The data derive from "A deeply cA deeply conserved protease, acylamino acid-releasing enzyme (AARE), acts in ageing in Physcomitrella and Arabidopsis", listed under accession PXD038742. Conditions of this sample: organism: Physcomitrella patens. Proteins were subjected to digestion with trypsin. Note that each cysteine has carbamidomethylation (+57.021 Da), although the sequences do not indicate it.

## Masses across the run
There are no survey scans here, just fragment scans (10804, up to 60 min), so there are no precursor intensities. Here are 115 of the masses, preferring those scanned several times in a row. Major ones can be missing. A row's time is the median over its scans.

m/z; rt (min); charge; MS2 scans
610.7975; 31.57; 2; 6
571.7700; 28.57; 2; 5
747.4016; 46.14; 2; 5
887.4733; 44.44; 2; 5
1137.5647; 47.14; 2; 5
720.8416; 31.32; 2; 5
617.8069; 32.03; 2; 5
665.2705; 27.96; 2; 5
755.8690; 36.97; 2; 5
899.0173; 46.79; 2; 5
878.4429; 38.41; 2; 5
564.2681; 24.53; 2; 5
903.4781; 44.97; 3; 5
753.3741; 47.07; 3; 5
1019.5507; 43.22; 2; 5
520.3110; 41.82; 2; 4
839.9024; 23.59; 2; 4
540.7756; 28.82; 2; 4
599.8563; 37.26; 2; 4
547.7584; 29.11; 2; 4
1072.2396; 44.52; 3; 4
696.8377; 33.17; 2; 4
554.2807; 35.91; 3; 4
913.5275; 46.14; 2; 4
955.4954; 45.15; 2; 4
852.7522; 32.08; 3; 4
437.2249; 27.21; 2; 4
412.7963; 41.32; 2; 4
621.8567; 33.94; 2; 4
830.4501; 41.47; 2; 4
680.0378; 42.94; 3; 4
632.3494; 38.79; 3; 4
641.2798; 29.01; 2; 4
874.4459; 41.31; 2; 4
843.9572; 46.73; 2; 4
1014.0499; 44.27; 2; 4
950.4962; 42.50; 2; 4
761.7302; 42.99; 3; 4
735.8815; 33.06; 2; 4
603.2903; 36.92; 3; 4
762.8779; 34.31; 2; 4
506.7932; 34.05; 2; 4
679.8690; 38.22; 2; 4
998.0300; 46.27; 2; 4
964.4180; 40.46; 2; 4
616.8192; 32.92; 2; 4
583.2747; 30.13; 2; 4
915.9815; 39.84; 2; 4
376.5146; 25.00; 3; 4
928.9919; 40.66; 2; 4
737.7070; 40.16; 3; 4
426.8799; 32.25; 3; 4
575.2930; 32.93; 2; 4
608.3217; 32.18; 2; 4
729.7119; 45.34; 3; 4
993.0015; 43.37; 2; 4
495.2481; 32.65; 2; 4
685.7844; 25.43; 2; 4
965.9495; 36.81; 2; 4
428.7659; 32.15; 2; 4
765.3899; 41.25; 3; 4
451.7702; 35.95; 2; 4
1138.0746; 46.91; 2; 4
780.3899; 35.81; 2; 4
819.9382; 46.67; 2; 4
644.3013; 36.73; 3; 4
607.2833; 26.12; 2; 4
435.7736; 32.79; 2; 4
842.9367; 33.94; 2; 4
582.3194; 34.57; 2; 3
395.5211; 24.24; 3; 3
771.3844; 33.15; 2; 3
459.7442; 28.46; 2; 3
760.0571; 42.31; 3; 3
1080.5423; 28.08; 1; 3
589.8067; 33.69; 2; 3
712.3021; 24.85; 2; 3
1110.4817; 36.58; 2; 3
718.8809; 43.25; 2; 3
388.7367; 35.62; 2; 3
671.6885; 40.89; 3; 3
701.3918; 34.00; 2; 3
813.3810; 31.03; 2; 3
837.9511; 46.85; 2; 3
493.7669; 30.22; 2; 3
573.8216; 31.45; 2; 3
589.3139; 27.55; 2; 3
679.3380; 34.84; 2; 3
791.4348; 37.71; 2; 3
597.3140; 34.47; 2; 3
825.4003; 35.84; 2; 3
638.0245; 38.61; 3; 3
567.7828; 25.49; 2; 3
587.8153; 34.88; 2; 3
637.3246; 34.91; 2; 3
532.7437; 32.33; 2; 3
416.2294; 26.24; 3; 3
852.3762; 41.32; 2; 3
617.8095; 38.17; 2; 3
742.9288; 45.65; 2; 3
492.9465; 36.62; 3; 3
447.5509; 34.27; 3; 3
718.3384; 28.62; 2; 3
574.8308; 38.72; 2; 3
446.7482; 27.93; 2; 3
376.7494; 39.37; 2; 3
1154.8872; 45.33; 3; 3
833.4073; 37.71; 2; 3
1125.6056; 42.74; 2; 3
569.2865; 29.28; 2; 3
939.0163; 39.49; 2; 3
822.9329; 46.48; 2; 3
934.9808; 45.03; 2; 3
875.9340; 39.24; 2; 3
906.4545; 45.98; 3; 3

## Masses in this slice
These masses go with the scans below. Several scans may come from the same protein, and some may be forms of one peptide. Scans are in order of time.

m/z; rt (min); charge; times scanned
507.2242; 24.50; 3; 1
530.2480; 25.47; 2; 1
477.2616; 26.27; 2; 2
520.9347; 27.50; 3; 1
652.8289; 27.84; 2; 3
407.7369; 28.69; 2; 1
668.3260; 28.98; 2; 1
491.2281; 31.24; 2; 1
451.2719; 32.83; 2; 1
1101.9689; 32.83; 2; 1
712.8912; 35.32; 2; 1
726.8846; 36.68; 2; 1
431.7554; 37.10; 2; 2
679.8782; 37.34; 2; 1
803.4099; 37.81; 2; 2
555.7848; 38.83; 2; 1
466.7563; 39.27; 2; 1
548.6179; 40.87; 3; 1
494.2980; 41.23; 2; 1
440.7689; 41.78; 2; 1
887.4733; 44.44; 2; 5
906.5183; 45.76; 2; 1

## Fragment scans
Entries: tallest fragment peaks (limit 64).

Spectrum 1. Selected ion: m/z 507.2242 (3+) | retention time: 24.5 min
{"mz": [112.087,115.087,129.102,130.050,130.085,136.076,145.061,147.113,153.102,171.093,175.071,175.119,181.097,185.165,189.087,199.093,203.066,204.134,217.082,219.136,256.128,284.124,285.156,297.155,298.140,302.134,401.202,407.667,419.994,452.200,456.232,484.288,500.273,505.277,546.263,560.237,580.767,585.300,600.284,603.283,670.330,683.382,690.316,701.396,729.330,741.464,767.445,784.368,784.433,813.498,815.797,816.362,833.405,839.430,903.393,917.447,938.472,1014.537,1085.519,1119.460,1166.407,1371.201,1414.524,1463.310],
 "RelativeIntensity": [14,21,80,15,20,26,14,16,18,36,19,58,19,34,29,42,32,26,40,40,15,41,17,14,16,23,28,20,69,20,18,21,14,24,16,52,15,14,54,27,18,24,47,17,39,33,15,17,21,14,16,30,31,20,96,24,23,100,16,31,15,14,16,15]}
Best hit: DSVVSESSEGSHSGR
Match probability: 99%
Protein: DEAD-box RNA helicase (LOC112290642, A0A2K1JLQ4, Physcomitrium patens)
Peak annotations:
y9: 903.393
y1: 175.119
y6: 600.284
y11²⁺: 560.237
b3-H2O: 284.124
y7: 729.330
b2: 203.066
y11: 1119.460
y8: 816.362
b4: 401.202
b3: 302.134
y9²⁺: 452.200
a2: 175.071
y4: 456.232
imm R-NH3: 112.087

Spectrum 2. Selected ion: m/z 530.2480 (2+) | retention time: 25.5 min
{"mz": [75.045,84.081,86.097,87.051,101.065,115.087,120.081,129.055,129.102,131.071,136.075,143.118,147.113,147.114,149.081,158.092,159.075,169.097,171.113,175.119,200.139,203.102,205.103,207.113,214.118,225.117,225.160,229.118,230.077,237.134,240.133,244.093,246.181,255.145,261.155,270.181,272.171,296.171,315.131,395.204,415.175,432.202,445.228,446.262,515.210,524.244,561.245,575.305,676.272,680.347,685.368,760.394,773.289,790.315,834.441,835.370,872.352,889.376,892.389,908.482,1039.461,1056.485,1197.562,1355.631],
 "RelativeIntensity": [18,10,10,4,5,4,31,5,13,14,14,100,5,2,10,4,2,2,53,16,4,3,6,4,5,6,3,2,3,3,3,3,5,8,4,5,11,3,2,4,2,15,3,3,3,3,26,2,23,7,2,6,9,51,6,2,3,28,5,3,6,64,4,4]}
Best hit: AVVNDECPR
Match probability: 99%
Protein: DNA-directed RNA polymerase subunit (LOC112276388, A0A7I4CLV2, Physcomitrium patens)
Peak annotations:
a2: 143.118
b2: 171.113
y6: 790.315
y7: 889.376
y4: 561.245
y5: 676.272
y1: 175.119
y3: 432.202
y2: 272.171
y6-NH3: 773.289
y2-NH3: 255.145
int. VN: 214.118
b3: 270.181
y1-NH3: 158.092
int. ND: 230.077
y7-NH3: 872.352
y3-NH3: 415.175

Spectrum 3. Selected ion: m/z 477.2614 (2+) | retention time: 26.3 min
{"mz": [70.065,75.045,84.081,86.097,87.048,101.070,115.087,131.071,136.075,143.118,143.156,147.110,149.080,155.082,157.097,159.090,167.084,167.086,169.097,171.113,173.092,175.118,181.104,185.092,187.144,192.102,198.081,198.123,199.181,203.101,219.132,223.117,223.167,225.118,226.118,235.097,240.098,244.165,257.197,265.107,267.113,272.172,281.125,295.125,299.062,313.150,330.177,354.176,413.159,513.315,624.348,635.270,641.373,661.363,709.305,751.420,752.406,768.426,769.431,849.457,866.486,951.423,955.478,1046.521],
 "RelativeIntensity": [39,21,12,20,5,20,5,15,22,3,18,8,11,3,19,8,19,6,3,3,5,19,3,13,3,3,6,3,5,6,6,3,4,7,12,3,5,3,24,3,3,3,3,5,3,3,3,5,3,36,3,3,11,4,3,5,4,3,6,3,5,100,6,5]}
Best hit: SPQQPQLR
Match probability: 99%
Protein: Eukaryotic translation initiation factor 3 subunit D (LOC112290425, A0A7I4APD6, Physcomitrium patens)
Peak annotations:
imm P: 70.065
y4: 513.315
imm Q: 101.070
imm L/I: 86.097
b2-H2O: 167.084
y1: 175.118
a2: 157.097
b2: 185.092
y5: 641.373
y6: 769.431
y7: 866.486
int. PQQ: 354.176
y6-NH3: 752.406
y5-NH3: 624.348
y7-NH3: 849.457
b3: 313.150

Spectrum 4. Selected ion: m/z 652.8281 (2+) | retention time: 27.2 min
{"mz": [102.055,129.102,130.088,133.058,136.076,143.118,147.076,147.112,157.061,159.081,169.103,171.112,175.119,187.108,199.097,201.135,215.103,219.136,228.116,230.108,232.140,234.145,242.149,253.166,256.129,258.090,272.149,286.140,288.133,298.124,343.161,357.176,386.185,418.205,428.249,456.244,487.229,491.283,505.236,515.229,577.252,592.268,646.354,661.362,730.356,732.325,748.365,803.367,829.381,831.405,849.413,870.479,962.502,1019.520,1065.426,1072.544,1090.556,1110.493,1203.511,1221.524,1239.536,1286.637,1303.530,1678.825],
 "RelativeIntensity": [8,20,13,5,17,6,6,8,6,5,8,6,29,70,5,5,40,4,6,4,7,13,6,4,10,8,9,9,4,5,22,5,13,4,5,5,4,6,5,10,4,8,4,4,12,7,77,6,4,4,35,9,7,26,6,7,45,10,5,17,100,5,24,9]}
Best hit: SPTAVKESSENR
Match probability: 80%
Next best: another sequence or form (20%)
Protein: DNA helicase (LOC112278504, A9S7V7, Physcomitrium patens), if the peptide is right
Peak annotations:
y7: 849.413
y1: 175.119
y9: 1019.520
b3: 286.140
imm E: 102.055
y5: 592.268
b5: 456.244
y4: 505.236
a5: 428.249
b4: 357.176
y4-H2O: 487.229
y3: 418.205

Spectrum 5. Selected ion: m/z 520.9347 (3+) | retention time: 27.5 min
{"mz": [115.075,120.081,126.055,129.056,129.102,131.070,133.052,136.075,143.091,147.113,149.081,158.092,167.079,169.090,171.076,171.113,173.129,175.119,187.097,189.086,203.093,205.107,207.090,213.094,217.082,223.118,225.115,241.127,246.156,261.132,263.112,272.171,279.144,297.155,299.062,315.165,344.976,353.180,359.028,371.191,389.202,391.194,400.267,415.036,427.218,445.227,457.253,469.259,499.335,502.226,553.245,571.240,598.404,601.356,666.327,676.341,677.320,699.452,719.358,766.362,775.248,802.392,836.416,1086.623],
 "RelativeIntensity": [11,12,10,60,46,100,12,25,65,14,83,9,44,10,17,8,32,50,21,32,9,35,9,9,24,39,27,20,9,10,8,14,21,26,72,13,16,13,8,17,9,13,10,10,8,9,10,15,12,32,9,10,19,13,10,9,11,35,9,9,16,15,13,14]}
Best hit: SEEESSNVTVVKPR
Match probability: 99%
Protein: DEAD-box RNA helicase (LOC112290642, A0A2K1JLQ4, Physcomitrium patens)
Peak annotations:
y1: 175.119
y6: 699.452
a2: 189.086
b2: 217.082
y5: 598.404
y10: 1086.623
y2: 272.171
y4: 499.335
y3: 400.267
y1-NH3: 158.092

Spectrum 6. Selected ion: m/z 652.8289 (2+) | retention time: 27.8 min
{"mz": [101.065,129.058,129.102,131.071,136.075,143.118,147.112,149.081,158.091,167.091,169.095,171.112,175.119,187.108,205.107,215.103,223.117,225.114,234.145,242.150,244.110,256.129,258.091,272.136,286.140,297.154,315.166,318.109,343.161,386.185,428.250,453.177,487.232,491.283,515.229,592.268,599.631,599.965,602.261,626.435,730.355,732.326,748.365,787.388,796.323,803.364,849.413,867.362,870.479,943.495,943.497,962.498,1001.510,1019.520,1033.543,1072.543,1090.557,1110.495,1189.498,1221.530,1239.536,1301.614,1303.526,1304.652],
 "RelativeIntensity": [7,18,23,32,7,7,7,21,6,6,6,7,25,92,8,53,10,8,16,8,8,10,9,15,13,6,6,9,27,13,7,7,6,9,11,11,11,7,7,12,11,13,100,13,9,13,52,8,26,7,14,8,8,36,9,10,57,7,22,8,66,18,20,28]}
Best hit: SPTAVKESSENR
Match probability: 35%
Next best: another sequence or form (65%)
Protein: DNA helicase (LOC112278504, A9S7V7, Physcomitrium patens), if the peptide is right
Peak annotations:
y7: 849.413
y9: 1019.520
prec: 1304.652
y1: 175.119
y2-NH3: 272.136
b3: 286.140
y5: 592.268
y9-H2O: 1001.510
y4-H2O: 487.232
y1-NH3: 158.091

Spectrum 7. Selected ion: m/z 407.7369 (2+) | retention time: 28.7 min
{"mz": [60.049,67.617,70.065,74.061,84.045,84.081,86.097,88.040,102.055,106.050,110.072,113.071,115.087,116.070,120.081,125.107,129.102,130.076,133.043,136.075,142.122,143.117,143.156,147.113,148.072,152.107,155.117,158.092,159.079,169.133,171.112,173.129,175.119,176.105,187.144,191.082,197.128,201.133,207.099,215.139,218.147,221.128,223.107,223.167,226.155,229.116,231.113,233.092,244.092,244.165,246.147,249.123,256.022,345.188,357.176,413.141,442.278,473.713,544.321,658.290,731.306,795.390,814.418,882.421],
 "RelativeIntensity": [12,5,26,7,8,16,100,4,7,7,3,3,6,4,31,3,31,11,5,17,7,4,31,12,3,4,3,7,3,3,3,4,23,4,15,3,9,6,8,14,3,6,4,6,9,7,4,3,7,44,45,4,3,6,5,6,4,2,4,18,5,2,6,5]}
Best hit: LTIQDPK
Match probability: 40%
Next best: ITIQDPK (40%); another sequence or form (20%)
I/L variants: identical fragment masses.
Protein: NTMC2Type1.1 protein (NTMC2Type1.1, A0JJW9, Physcomitrium patens), if the peptide is right
Peak annotations for the leading candidate:
imm L/I: 86.097
y2: 244.165
y1-H2O: 129.102
imm P: 70.065
imm K-NH3: 84.081
a2: 187.144
b2: 215.139
y1: 147.113
b2-H2O: 197.128
y2-H2O: 226.155
imm Q-NH3: 84.045
imm T: 74.061
int. IQD: 357.176
imm D: 88.040

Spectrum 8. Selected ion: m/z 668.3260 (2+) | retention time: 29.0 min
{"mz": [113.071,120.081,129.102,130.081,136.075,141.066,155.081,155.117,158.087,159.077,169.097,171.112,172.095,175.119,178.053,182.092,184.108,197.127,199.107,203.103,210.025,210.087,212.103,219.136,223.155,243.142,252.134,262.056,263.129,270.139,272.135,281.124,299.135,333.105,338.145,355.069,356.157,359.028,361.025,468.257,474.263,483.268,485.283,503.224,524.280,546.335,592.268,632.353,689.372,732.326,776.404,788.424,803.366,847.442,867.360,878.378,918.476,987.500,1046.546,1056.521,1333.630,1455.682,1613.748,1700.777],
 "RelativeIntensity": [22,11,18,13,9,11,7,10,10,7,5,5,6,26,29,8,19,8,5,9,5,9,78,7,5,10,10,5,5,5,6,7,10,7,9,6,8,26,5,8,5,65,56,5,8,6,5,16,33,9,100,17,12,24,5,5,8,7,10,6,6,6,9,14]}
Best hit: no peptide assigned

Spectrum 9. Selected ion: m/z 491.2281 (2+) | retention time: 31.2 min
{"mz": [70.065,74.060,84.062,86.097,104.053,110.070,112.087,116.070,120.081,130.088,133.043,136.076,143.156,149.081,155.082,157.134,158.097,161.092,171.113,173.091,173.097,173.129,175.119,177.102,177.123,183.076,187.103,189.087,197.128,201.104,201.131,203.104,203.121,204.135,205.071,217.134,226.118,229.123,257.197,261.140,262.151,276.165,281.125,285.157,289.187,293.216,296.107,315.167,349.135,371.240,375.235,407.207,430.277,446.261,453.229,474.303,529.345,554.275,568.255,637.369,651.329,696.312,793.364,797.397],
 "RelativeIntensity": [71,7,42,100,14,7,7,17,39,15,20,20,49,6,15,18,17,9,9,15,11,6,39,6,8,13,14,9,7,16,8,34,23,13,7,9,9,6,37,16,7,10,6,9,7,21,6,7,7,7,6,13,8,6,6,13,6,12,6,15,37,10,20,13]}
Best hit: STPQDFMR
Match probability: 99%
Protein: DNA-directed RNA polymerase subunit (LOC112276388, A0A7I4CLV2, Physcomitrium patens)
Peak annotations:
imm P: 70.065
imm F: 120.081
y1: 175.119
y6: 793.364
imm M: 104.053
y5: 696.312
a2: 161.092
b2: 189.087
imm T: 74.060
imm R-NH3: 112.087
y4: 568.255
y3: 453.229
Another precursor seems to contribute: IACYVTVR (2+, m/z 491.26): y3 375.235, y4 474.303, y5 637.369, y6 797.397

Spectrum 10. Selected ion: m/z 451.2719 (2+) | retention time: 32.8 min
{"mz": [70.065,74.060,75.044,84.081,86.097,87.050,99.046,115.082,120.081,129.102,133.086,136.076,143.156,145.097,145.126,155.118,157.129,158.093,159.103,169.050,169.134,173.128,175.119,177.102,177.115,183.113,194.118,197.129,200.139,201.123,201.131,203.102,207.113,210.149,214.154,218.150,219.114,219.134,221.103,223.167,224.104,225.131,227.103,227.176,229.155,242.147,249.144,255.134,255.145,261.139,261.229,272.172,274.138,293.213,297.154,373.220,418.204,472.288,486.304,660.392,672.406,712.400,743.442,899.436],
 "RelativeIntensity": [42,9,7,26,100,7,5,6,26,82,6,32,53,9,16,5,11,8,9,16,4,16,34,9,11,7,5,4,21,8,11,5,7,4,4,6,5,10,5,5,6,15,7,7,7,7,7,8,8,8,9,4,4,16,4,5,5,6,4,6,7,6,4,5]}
Best hit: LQELSLAK
Match probability: 80%
Next best: another sequence or form (20%)
Protein: Nuclear pore complex protein Nup85 (LOC112292977, A0A2K1J711, Physcomitrium patens), if the peptide is right
Peak annotations:
imm L/I: 86.097
y1-H2O: 129.102
imm K-NH3: 84.081
y2-H2O: 200.139
y2-NH3: 201.123
b2: 242.147
y2: 218.150
y6: 660.392
a2: 214.154

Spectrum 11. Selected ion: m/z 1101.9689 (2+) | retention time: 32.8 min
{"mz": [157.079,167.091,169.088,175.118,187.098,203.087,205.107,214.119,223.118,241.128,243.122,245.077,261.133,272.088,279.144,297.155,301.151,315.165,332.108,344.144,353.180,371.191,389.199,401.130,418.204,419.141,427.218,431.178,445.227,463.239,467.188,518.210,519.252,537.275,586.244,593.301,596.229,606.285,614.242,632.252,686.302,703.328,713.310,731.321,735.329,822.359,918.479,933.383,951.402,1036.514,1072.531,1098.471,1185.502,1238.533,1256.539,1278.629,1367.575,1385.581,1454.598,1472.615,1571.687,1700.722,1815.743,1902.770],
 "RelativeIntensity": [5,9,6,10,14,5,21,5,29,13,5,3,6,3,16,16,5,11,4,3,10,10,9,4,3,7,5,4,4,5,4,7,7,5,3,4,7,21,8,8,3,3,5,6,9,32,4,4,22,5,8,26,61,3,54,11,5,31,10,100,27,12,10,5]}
Best hit: GGVSSDEVSEASFESESTNER
Match probability: 99%
Protein: DEAD-box RNA helicase (LOC112290642, A0A2K1JLQ4, Physcomitrium patens)
Peak annotations:
y13: 1472.615
y10: 1185.502
y11: 1256.539
y7: 822.359
y12: 1385.581
y14: 1571.687
y9: 1098.471
y8: 951.402
y5: 606.285
y15: 1700.722
y13-H2O: 1454.598
y1: 175.118
y16: 1815.743
y6: 735.329
b7-H2O: 614.242
b7: 632.252
y4: 519.252
int. SSDE: 419.141
b8: 731.321
b3: 214.119
y12-H2O: 1367.575
b4: 301.151
b8-H2O: 713.310
y17: 1902.770
int. SDEV: 431.178
int. SDE: 332.108
y8-H2O: 933.383
int. DE: 245.077
y3: 418.204
int. DEV: 344.144
a8: 703.328
y11-H2O: 1238.533

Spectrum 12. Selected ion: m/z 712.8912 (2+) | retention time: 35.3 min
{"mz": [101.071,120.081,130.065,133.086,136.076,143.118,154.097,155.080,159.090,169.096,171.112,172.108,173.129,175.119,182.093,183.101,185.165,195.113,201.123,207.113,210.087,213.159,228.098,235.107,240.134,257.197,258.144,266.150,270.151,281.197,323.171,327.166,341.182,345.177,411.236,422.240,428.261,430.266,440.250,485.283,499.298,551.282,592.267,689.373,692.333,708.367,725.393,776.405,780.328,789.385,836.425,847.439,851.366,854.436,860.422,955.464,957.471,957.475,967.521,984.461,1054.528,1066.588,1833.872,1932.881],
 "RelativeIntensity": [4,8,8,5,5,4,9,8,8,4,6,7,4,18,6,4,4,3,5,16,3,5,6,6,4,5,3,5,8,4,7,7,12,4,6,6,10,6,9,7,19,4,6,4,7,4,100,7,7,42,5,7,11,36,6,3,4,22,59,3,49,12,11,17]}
Best hit: LGSTVLEPEAPGVR
Match probability: 99%
Protein: signal peptidase I (LOC112275513, A0A2K1IJE7, Physcomitrium patens)
Peak annotations:
y7: 725.393
y9: 967.521
y8: 854.436
y5: 499.298
y1: 175.119
b4-H2O: 341.182
y10: 1066.588
y4: 428.261
b5-H2O: 440.250
int. PG: 155.080
y4-NH3: 411.236
b2: 171.112
y8-H2O: 836.425
int. TV: 201.123
int. VL: 213.159
int. GSTV: 345.177
int. TV-CO: 173.129
int. AP: 169.096
a2: 143.118
b3-H2O: 240.134
y7-NH3: 708.367
int. PEAPGV: 551.282
int. VL-CO: 185.165
b3: 258.144
Another precursor seems to contribute: SFSSPSWTQAPPAPSQSQSR (3+, m/z 711.67): b2 235.107, y6 692.333, y7 789.385, y8 860.422, y9 957.475, y10 1054.528

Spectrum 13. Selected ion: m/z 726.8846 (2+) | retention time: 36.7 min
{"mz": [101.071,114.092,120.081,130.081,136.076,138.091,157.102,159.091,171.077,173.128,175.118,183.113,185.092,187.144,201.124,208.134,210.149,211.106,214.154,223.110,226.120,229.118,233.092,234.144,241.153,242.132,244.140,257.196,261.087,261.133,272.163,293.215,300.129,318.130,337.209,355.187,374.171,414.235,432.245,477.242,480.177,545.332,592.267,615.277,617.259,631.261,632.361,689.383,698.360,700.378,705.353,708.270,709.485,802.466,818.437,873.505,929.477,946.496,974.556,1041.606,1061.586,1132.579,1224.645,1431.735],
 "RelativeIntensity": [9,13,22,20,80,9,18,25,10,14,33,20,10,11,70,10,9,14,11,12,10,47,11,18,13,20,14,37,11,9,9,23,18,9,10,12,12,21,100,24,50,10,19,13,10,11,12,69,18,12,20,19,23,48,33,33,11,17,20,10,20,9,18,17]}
Best hit: EVYSTALGSLPTSK
Match probability: 99%
Protein: Suppressor of forked domain-containing protein (LOC112276445, A0A2K1L9B4, Physcomitrium patens)
Peak annotations:
y4: 432.245
imm Y: 136.076
a2: 201.124
y7: 689.383
y8: 802.466
b2: 229.118
y9: 873.505
y4-H2O: 414.235
y10: 974.556
y11: 1061.586
y2: 234.144
y12: 1224.645
b2-H2O: 211.106
y6: 632.361
b3-H2O: 374.171
y5: 545.332
Another precursor seems to contribute: TTDWQLIDSGSAR (2+, m/z 725.35): y1 175.118, b3 318.130, y5 477.242, y6 592.267, y7 705.353, y8 818.437, y9 946.496, y10 1132.579

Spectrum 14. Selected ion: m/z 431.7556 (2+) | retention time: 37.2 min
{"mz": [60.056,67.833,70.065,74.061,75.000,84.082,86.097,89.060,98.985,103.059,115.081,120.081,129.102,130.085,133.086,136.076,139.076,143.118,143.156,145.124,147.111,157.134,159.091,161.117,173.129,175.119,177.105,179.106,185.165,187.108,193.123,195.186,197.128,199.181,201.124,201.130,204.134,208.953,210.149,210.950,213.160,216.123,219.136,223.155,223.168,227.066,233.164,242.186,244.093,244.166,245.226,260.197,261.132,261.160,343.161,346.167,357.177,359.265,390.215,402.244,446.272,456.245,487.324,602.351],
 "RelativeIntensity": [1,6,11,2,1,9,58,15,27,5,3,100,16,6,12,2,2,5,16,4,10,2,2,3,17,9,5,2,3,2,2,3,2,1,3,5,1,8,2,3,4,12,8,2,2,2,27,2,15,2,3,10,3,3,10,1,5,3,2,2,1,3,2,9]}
Best hit: FLDQVLK
Match probability: 65%
Next best: another sequence or form (35%)
Protein: Suppressor of forked domain-containing protein (LOC112276445, A0A2K1L9B4, Physcomitrium patens), if the peptide is right
Peak annotations:
imm F: 120.081
imm L/I: 86.097
a2: 233.164
y1-H2O: 129.102
int. DQ: 244.093
int. DQV: 343.161
y2: 260.197
y1: 147.111
imm K-NH3: 84.082
y5: 602.351
y1-NH3: 130.085
int. LDQ: 357.177
int. VL: 213.160
int. LDQV: 456.245
int. VL-CO: 185.165
b2: 261.160
y3: 359.265
y4: 487.324
y2-H2O: 242.186
y4²⁺: 244.166

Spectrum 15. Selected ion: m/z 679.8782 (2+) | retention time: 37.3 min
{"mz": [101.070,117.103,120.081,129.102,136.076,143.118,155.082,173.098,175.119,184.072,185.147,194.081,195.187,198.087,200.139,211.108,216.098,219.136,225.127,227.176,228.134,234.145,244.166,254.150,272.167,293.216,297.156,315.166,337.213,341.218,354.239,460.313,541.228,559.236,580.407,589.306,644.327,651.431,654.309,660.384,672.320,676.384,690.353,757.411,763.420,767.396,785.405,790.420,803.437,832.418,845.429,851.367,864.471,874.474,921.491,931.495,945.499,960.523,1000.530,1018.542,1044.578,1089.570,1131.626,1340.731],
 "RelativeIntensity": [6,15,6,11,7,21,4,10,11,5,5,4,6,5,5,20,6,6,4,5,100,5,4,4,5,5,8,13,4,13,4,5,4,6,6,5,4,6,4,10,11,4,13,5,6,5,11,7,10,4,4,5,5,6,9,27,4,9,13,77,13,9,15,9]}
Best hit: VQLPGTSSELLSK
Match probability: 98%
Protein: AAA+ ATPase domain-containing protein (LOC112289611, A0A2K1JRS8, Physcomitrium patens)
Peak annotations:
b2: 228.134
y10: 1018.542
b2-NH3: 211.108
y11: 1131.626
y10-H2O: 1000.530
b3: 341.218
y1-H2O: 129.102
y9: 921.491
imm Q: 101.070
int. PGTSSE: 559.236
y7: 763.420
int. LL: 227.176
a2: 200.139
y4: 460.313
y2: 234.145
y8: 864.471
y6: 676.384
int. PG: 155.082
Another precursor seems to contribute: QSVLGAITSAQQR (2+, m/z 679.87): y1 175.119, b2 216.098, b3 315.166, y5 589.306, y6 690.353, y7 803.437, y8 874.474, y9 931.495, y10 1044.578

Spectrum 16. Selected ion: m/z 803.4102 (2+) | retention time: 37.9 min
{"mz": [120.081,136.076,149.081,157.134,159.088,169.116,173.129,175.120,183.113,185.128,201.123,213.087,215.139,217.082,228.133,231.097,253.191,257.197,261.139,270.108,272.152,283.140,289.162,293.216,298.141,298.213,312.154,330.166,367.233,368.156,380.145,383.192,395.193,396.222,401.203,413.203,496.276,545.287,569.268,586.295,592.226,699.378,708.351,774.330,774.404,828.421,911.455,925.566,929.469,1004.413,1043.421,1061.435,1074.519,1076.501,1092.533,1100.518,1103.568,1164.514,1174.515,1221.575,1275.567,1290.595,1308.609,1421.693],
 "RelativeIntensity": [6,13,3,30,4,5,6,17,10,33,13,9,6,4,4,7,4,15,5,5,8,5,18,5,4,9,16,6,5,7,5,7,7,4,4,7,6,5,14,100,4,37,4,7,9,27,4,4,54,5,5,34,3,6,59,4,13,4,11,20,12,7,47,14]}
Best hit: AILSEYTEIPAENR
Match probability: 99%
Protein: AAA+ ATPase domain-containing protein (LOC112289611, A0A2K1JRS8, Physcomitrium patens)
Peak annotations:
y5: 586.295
y9: 1092.533
y8: 929.469
y11: 1308.609
y6: 699.378
b2: 185.128
a2: 157.134
y7: 828.421
y10: 1221.575
y2: 289.162
y1: 175.120
int. LSE-H2O: 312.154
y12: 1421.693
y5-NH3: 569.268
int. LS: 201.123
imm Y: 136.076
int. LS-H2O: 183.113
b3: 298.213
int. TE-H2O: 213.087
y11-H2O: 1290.595
int. TE: 231.097
int. LS-CO: 173.129
b5-H2O: 496.276
int. LSE: 330.166
b4-H2O: 367.233
int. SEY: 380.145
int. PAE: 298.141
int. SE: 217.082
y8-H2O: 911.455
y9-H2O: 1074.519

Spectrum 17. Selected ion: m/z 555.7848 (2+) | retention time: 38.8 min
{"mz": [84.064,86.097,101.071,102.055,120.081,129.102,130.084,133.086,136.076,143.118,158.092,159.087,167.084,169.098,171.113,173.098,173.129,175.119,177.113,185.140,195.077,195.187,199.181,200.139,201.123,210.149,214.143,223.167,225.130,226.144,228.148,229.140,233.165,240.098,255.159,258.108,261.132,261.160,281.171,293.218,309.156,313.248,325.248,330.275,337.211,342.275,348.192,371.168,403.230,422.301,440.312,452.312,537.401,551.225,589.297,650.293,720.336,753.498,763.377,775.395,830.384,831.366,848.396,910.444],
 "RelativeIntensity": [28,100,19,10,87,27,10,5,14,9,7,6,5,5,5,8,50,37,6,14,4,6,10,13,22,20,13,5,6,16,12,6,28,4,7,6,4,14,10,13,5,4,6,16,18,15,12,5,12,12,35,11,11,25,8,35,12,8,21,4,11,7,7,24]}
Best hit: SLFLVCTDR
Match probability: 99%
Protein: DEAD-box RNA helicase (LOC112290642, A0A2K1JLQ4, Physcomitrium patens)
Peak annotations:
imm L/I: 86.097
imm F: 120.081
a2: 173.129
y1: 175.119
y5: 650.293
int. LF-CO: 233.165
y4: 551.225
y7: 910.444
b2: 201.123
y6: 763.377
int. LF: 261.160
b3: 348.192
y1-NH3: 158.092

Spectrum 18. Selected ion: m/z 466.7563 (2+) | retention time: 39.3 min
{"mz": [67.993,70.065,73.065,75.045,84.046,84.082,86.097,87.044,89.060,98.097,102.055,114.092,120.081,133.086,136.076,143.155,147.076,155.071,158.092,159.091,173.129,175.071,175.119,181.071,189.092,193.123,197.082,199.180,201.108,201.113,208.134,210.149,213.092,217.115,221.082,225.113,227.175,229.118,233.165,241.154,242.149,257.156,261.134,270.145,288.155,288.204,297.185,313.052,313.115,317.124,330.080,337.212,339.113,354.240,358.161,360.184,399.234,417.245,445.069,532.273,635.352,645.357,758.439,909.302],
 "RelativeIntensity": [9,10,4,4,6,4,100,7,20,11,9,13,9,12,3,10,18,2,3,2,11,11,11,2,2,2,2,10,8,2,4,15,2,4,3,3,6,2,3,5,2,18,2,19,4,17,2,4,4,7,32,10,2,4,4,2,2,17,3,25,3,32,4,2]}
Best hit: SSLLDELR
Match probability: 99%
Protein: DEAD-box RNA helicase (LOC112290642, A0A2K1JLQ4, Physcomitrium patens)
Peak annotations:
imm L/I: 86.097
y5: 645.357
y4: 532.273
b3-H2O: 270.145
a2: 147.076
y2: 288.204
y3: 417.245
y1: 175.119
b2: 175.071
int. LL-CO: 199.180
imm E: 102.055
int. LL: 227.175
imm E-H2O: 84.046
int. LDE: 358.161
b3: 288.155
y6: 758.439
y1-NH3: 158.092
int. LD: 229.118
y3-H2O: 399.234

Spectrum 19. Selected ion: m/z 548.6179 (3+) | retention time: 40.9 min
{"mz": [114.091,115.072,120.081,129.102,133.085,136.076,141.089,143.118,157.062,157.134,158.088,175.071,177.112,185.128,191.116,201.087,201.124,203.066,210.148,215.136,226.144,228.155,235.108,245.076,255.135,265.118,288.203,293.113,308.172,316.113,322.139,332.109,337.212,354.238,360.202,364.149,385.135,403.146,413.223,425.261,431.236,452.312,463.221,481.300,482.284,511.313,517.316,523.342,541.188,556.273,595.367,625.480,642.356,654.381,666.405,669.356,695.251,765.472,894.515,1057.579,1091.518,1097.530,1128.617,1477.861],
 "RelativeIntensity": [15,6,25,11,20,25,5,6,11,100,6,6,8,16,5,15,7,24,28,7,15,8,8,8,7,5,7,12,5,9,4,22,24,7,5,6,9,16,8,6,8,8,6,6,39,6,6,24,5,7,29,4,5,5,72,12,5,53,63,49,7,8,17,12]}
Best hit: AISDEAYEVALGHIR
Match probability: 99%
Protein: AAA+ ATPase domain-containing protein (LOC112289611, A0A2K1JRS8, Physcomitrium patens)
Peak annotations:
a2: 157.134
y6: 666.405
y8: 894.515
y7: 765.472
y9: 1057.579
y4: 482.284
y5: 595.367
imm Y: 136.076
int. SD: 203.066
int. SDE: 332.109
y10: 1128.617
int. SDEA: 403.146
b2: 185.128
int. EA: 201.087
int. YE: 293.113
int. DEA: 316.113
int. DE: 245.076
int. AY: 235.108
y2: 288.203
int. IS: 201.124
int. EAY: 364.149
int. SD-CO: 175.071
int. AYEV: 463.221
y3: 425.261
int. YE-CO: 265.118
int. LGH: 308.172

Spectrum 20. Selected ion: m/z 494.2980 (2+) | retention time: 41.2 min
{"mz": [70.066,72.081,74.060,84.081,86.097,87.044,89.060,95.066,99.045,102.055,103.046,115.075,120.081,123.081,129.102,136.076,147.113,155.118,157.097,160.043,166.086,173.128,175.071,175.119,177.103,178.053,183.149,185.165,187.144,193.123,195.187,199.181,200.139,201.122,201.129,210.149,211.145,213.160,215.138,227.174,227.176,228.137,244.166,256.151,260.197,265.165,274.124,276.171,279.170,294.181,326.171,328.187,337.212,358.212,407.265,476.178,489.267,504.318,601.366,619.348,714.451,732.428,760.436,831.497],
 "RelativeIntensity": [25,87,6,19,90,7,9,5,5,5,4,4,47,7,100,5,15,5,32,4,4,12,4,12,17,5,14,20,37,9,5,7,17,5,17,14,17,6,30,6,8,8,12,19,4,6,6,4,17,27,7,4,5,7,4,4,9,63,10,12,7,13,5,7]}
Best hit: GVVLDPIFK
Match probability: 99%
Protein: CRM domain-containing protein (LOC112284688, A0A2K1KCT2, Physcomitrium patens)
Peak annotations:
a2: 129.102
imm L/I: 86.097
imm V: 72.081
y4: 504.318
imm F: 120.081
b2: 157.097
y2: 294.181
imm P: 70.066
int. VL-CO: 185.165
imm K-NH3: 84.081
int. PI: 211.145
y1: 147.113
int. PI-CO: 183.149
y6: 732.428
y5: 619.348
int. LDP: 326.171
y7: 831.497
int. PIF: 358.212
int. VL: 213.160
y2-H2O: 276.171
int. VLD: 328.187
y3: 407.265

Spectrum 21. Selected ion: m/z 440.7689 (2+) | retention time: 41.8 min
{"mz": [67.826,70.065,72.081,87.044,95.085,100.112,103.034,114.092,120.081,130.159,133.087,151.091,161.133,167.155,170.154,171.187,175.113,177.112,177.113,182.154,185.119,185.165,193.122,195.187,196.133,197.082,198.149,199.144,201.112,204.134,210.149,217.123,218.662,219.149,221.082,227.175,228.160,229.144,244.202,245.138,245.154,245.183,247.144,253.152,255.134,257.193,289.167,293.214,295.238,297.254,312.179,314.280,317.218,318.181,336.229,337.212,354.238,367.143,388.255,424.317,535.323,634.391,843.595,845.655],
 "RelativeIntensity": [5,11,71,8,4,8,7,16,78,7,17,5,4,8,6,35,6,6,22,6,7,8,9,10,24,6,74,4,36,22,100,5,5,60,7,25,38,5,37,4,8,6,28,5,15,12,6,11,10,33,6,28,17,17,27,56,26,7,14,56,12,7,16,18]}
Best hit: VFVFALGK
Match probability: 99%
Protein: DEAD-box RNA helicase (LOC112290642, A0A2K1JLQ4, Physcomitrium patens)
Peak annotations:
imm F: 120.081
imm V: 72.081
a2: 219.149
b2: 247.144
y2: 204.134
int. VFA: 318.181
y3: 317.218
y4: 388.255
y5: 535.323
y6: 634.391

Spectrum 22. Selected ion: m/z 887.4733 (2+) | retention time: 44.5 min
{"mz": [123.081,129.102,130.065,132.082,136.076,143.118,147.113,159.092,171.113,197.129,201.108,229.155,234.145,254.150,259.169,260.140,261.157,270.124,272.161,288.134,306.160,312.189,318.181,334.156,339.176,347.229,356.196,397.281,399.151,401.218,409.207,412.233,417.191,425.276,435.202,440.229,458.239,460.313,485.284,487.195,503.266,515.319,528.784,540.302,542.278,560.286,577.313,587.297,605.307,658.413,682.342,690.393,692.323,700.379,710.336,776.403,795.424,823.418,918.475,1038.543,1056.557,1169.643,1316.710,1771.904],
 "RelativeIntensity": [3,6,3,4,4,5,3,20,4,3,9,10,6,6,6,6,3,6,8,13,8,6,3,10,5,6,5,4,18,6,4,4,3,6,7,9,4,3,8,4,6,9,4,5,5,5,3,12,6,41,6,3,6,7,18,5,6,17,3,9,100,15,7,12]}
Best hit: GLTWFIPGEDPTLISK
Match probability: 99%
Protein: AAA+ ATPase domain-containing protein (LOC112289611, A0A2K1JRS8, Physcomitrium patens)
Peak annotations:
y10: 1056.557
y6: 658.413
imm W: 159.092
int. PGED: 399.151
y11: 1169.643
int. TW: 288.134
b5-H2O: 587.297
int. WF: 334.156
b4-H2O: 440.229
y10-H2O: 1038.543
b3: 272.161
int. WF-CO: 306.160
int. TWF: 435.202
y12: 1316.710
b6-H2O: 700.379
y3: 347.229
b3-H2O: 254.150
b5: 605.307
int. TW-CO: 260.140
int. PTLI: 425.276
y1-H2O: 129.102
int. PTL: 312.189
int. LTW: 401.218
y2: 234.145
int. TW-H2O: 270.124
a2: 143.118
y10²⁺: 528.784
b2: 171.113
b4: 458.239
a5: 577.313
y4: 460.313
y1: 147.113
int. FI: 261.157
int. TWF-H2O: 417.191

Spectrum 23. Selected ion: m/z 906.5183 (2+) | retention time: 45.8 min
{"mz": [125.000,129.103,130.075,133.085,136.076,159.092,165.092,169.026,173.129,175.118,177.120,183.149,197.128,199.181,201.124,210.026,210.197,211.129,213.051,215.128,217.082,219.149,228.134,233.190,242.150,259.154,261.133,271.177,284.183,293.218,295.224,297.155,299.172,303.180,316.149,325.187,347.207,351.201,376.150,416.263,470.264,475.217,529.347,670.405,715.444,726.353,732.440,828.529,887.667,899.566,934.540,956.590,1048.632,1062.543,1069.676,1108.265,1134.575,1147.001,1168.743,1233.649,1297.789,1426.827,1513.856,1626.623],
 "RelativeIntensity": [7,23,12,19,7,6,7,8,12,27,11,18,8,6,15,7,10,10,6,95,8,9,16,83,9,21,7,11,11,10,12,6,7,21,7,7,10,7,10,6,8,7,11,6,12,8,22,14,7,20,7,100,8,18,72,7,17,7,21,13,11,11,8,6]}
Best hit: GLGASEEVIGALSVLQIR
Match probability: 99%
Protein: DEAD-box RNA helicase (LOC112290642, A0A2K1JLQ4, Physcomitrium patens)
Peak annotations:
y9: 956.590
y10: 1069.676
y1: 175.118
y11: 1168.743
y8: 899.566
b3: 228.134
y7: 828.529
y6: 715.444
y4: 529.347
y12: 1297.789
y13: 1426.827
y2-NH3: 271.177
int. LGA: 242.150
y14: 1513.856
b4: 299.172
y3: 416.263

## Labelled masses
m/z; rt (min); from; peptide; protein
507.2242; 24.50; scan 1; DSVVSESSEGSHSGR; DEAD-box RNA helicase (A0A2K1JLQ4)
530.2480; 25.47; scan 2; AVVNDECPR; DNA-directed RNA polymerase subunit (A0A7I4CLV2)
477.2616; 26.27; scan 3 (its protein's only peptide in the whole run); SPQQPQLR; Eukaryotic translation initiation factor 3 subunit D (A0A7I4APD6) (rests on one peptide)
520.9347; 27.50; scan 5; SEEESSNVTVVKPR; DEAD-box RNA helicase (A0A2K1JLQ4)
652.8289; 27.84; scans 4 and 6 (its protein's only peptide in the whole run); SPTAVKESSENR (uncertain); DNA helicase (A9S7V7), if the peptide is right (rests on one peptide)
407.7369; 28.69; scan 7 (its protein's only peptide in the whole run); LTIQDPK (only a guess); NTMC2Type1.1, if the peptide is right (rests on one peptide)
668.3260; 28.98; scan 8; unknown; -
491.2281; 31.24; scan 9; STPQDFMR; DNA-directed RNA polymerase subunit (A0A7I4CLV2)
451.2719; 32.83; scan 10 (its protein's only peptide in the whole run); LQELSLAK (uncertain); Nuclear pore complex protein Nup85 (A0A2K1J711), if the peptide is right (rests on one peptide)
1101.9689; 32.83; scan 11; GGVSSDEVSEASFESESTNER; DEAD-box RNA helicase (A0A2K1JLQ4)
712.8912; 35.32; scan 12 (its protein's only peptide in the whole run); LGSTVLEPEAPGVR; signal peptidase I (A0A2K1IJE7) (rests on one peptide)
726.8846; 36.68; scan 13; EVYSTALGSLPTSK; Suppressor of forked domain-containing protein (A0A2K1L9B4)
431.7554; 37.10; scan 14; FLDQVLK (uncertain); Suppressor of forked domain-containing protein (A0A2K1L9B4), if the peptide is right
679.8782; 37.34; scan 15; VQLPGTSSELLSK; AAA+ ATPase domain-containing protein (A0A2K1JRS8)
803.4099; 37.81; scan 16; AILSEYTEIPAENR; AAA+ ATPase domain-containing protein (A0A2K1JRS8)
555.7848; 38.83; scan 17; SLFLVCTDR; DEAD-box RNA helicase (A0A2K1JLQ4)
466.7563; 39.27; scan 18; SSLLDELR; DEAD-box RNA helicase (A0A2K1JLQ4)
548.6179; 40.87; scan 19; AISDEAYEVALGHIR; AAA+ ATPase domain-containing protein (A0A2K1JRS8)
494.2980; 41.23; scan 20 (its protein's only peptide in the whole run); GVVLDPIFK; CRM domain-containing protein (A0A2K1KCT2) (rests on one peptide)
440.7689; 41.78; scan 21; VFVFALGK; DEAD-box RNA helicase (A0A2K1JLQ4)
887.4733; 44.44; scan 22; GLTWFIPGEDPTLISK; AAA+ ATPase domain-containing protein (A0A2K1JRS8)
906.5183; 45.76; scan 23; GLGASEEVIGALSVLQIR; DEAD-box RNA helicase (A0A2K1JLQ4)

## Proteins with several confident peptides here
- Scans 1, 5, 11, 17, 18, 21 and 23: 7 peptides of DEAD-box RNA helicase (LOC112290642, A0A2K1JLQ4, Physcomitrium patens). These scans cover residues 328-342, 485-505, 561-568, 602-615, 642-659, 958-966 and 1008-1015 of its 1043 residues.
- Scans 2 and 9: 2 peptides of DNA-directed RNA polymerase subunit (LOC112276388, A0A7I4CLV2, Physcomitrium patens). These scans cover residues 83-90 and 117-125 of its 162 residues.
- Scans 15, 16, 19 and 22: 4 peptides of AAA+ ATPase domain-containing protein (LOC112289611, A0A2K1JRS8, Physcomitrium patens). These scans cover residues 146-158, 527-542, 634-648 and 674-687 of its 698 residues.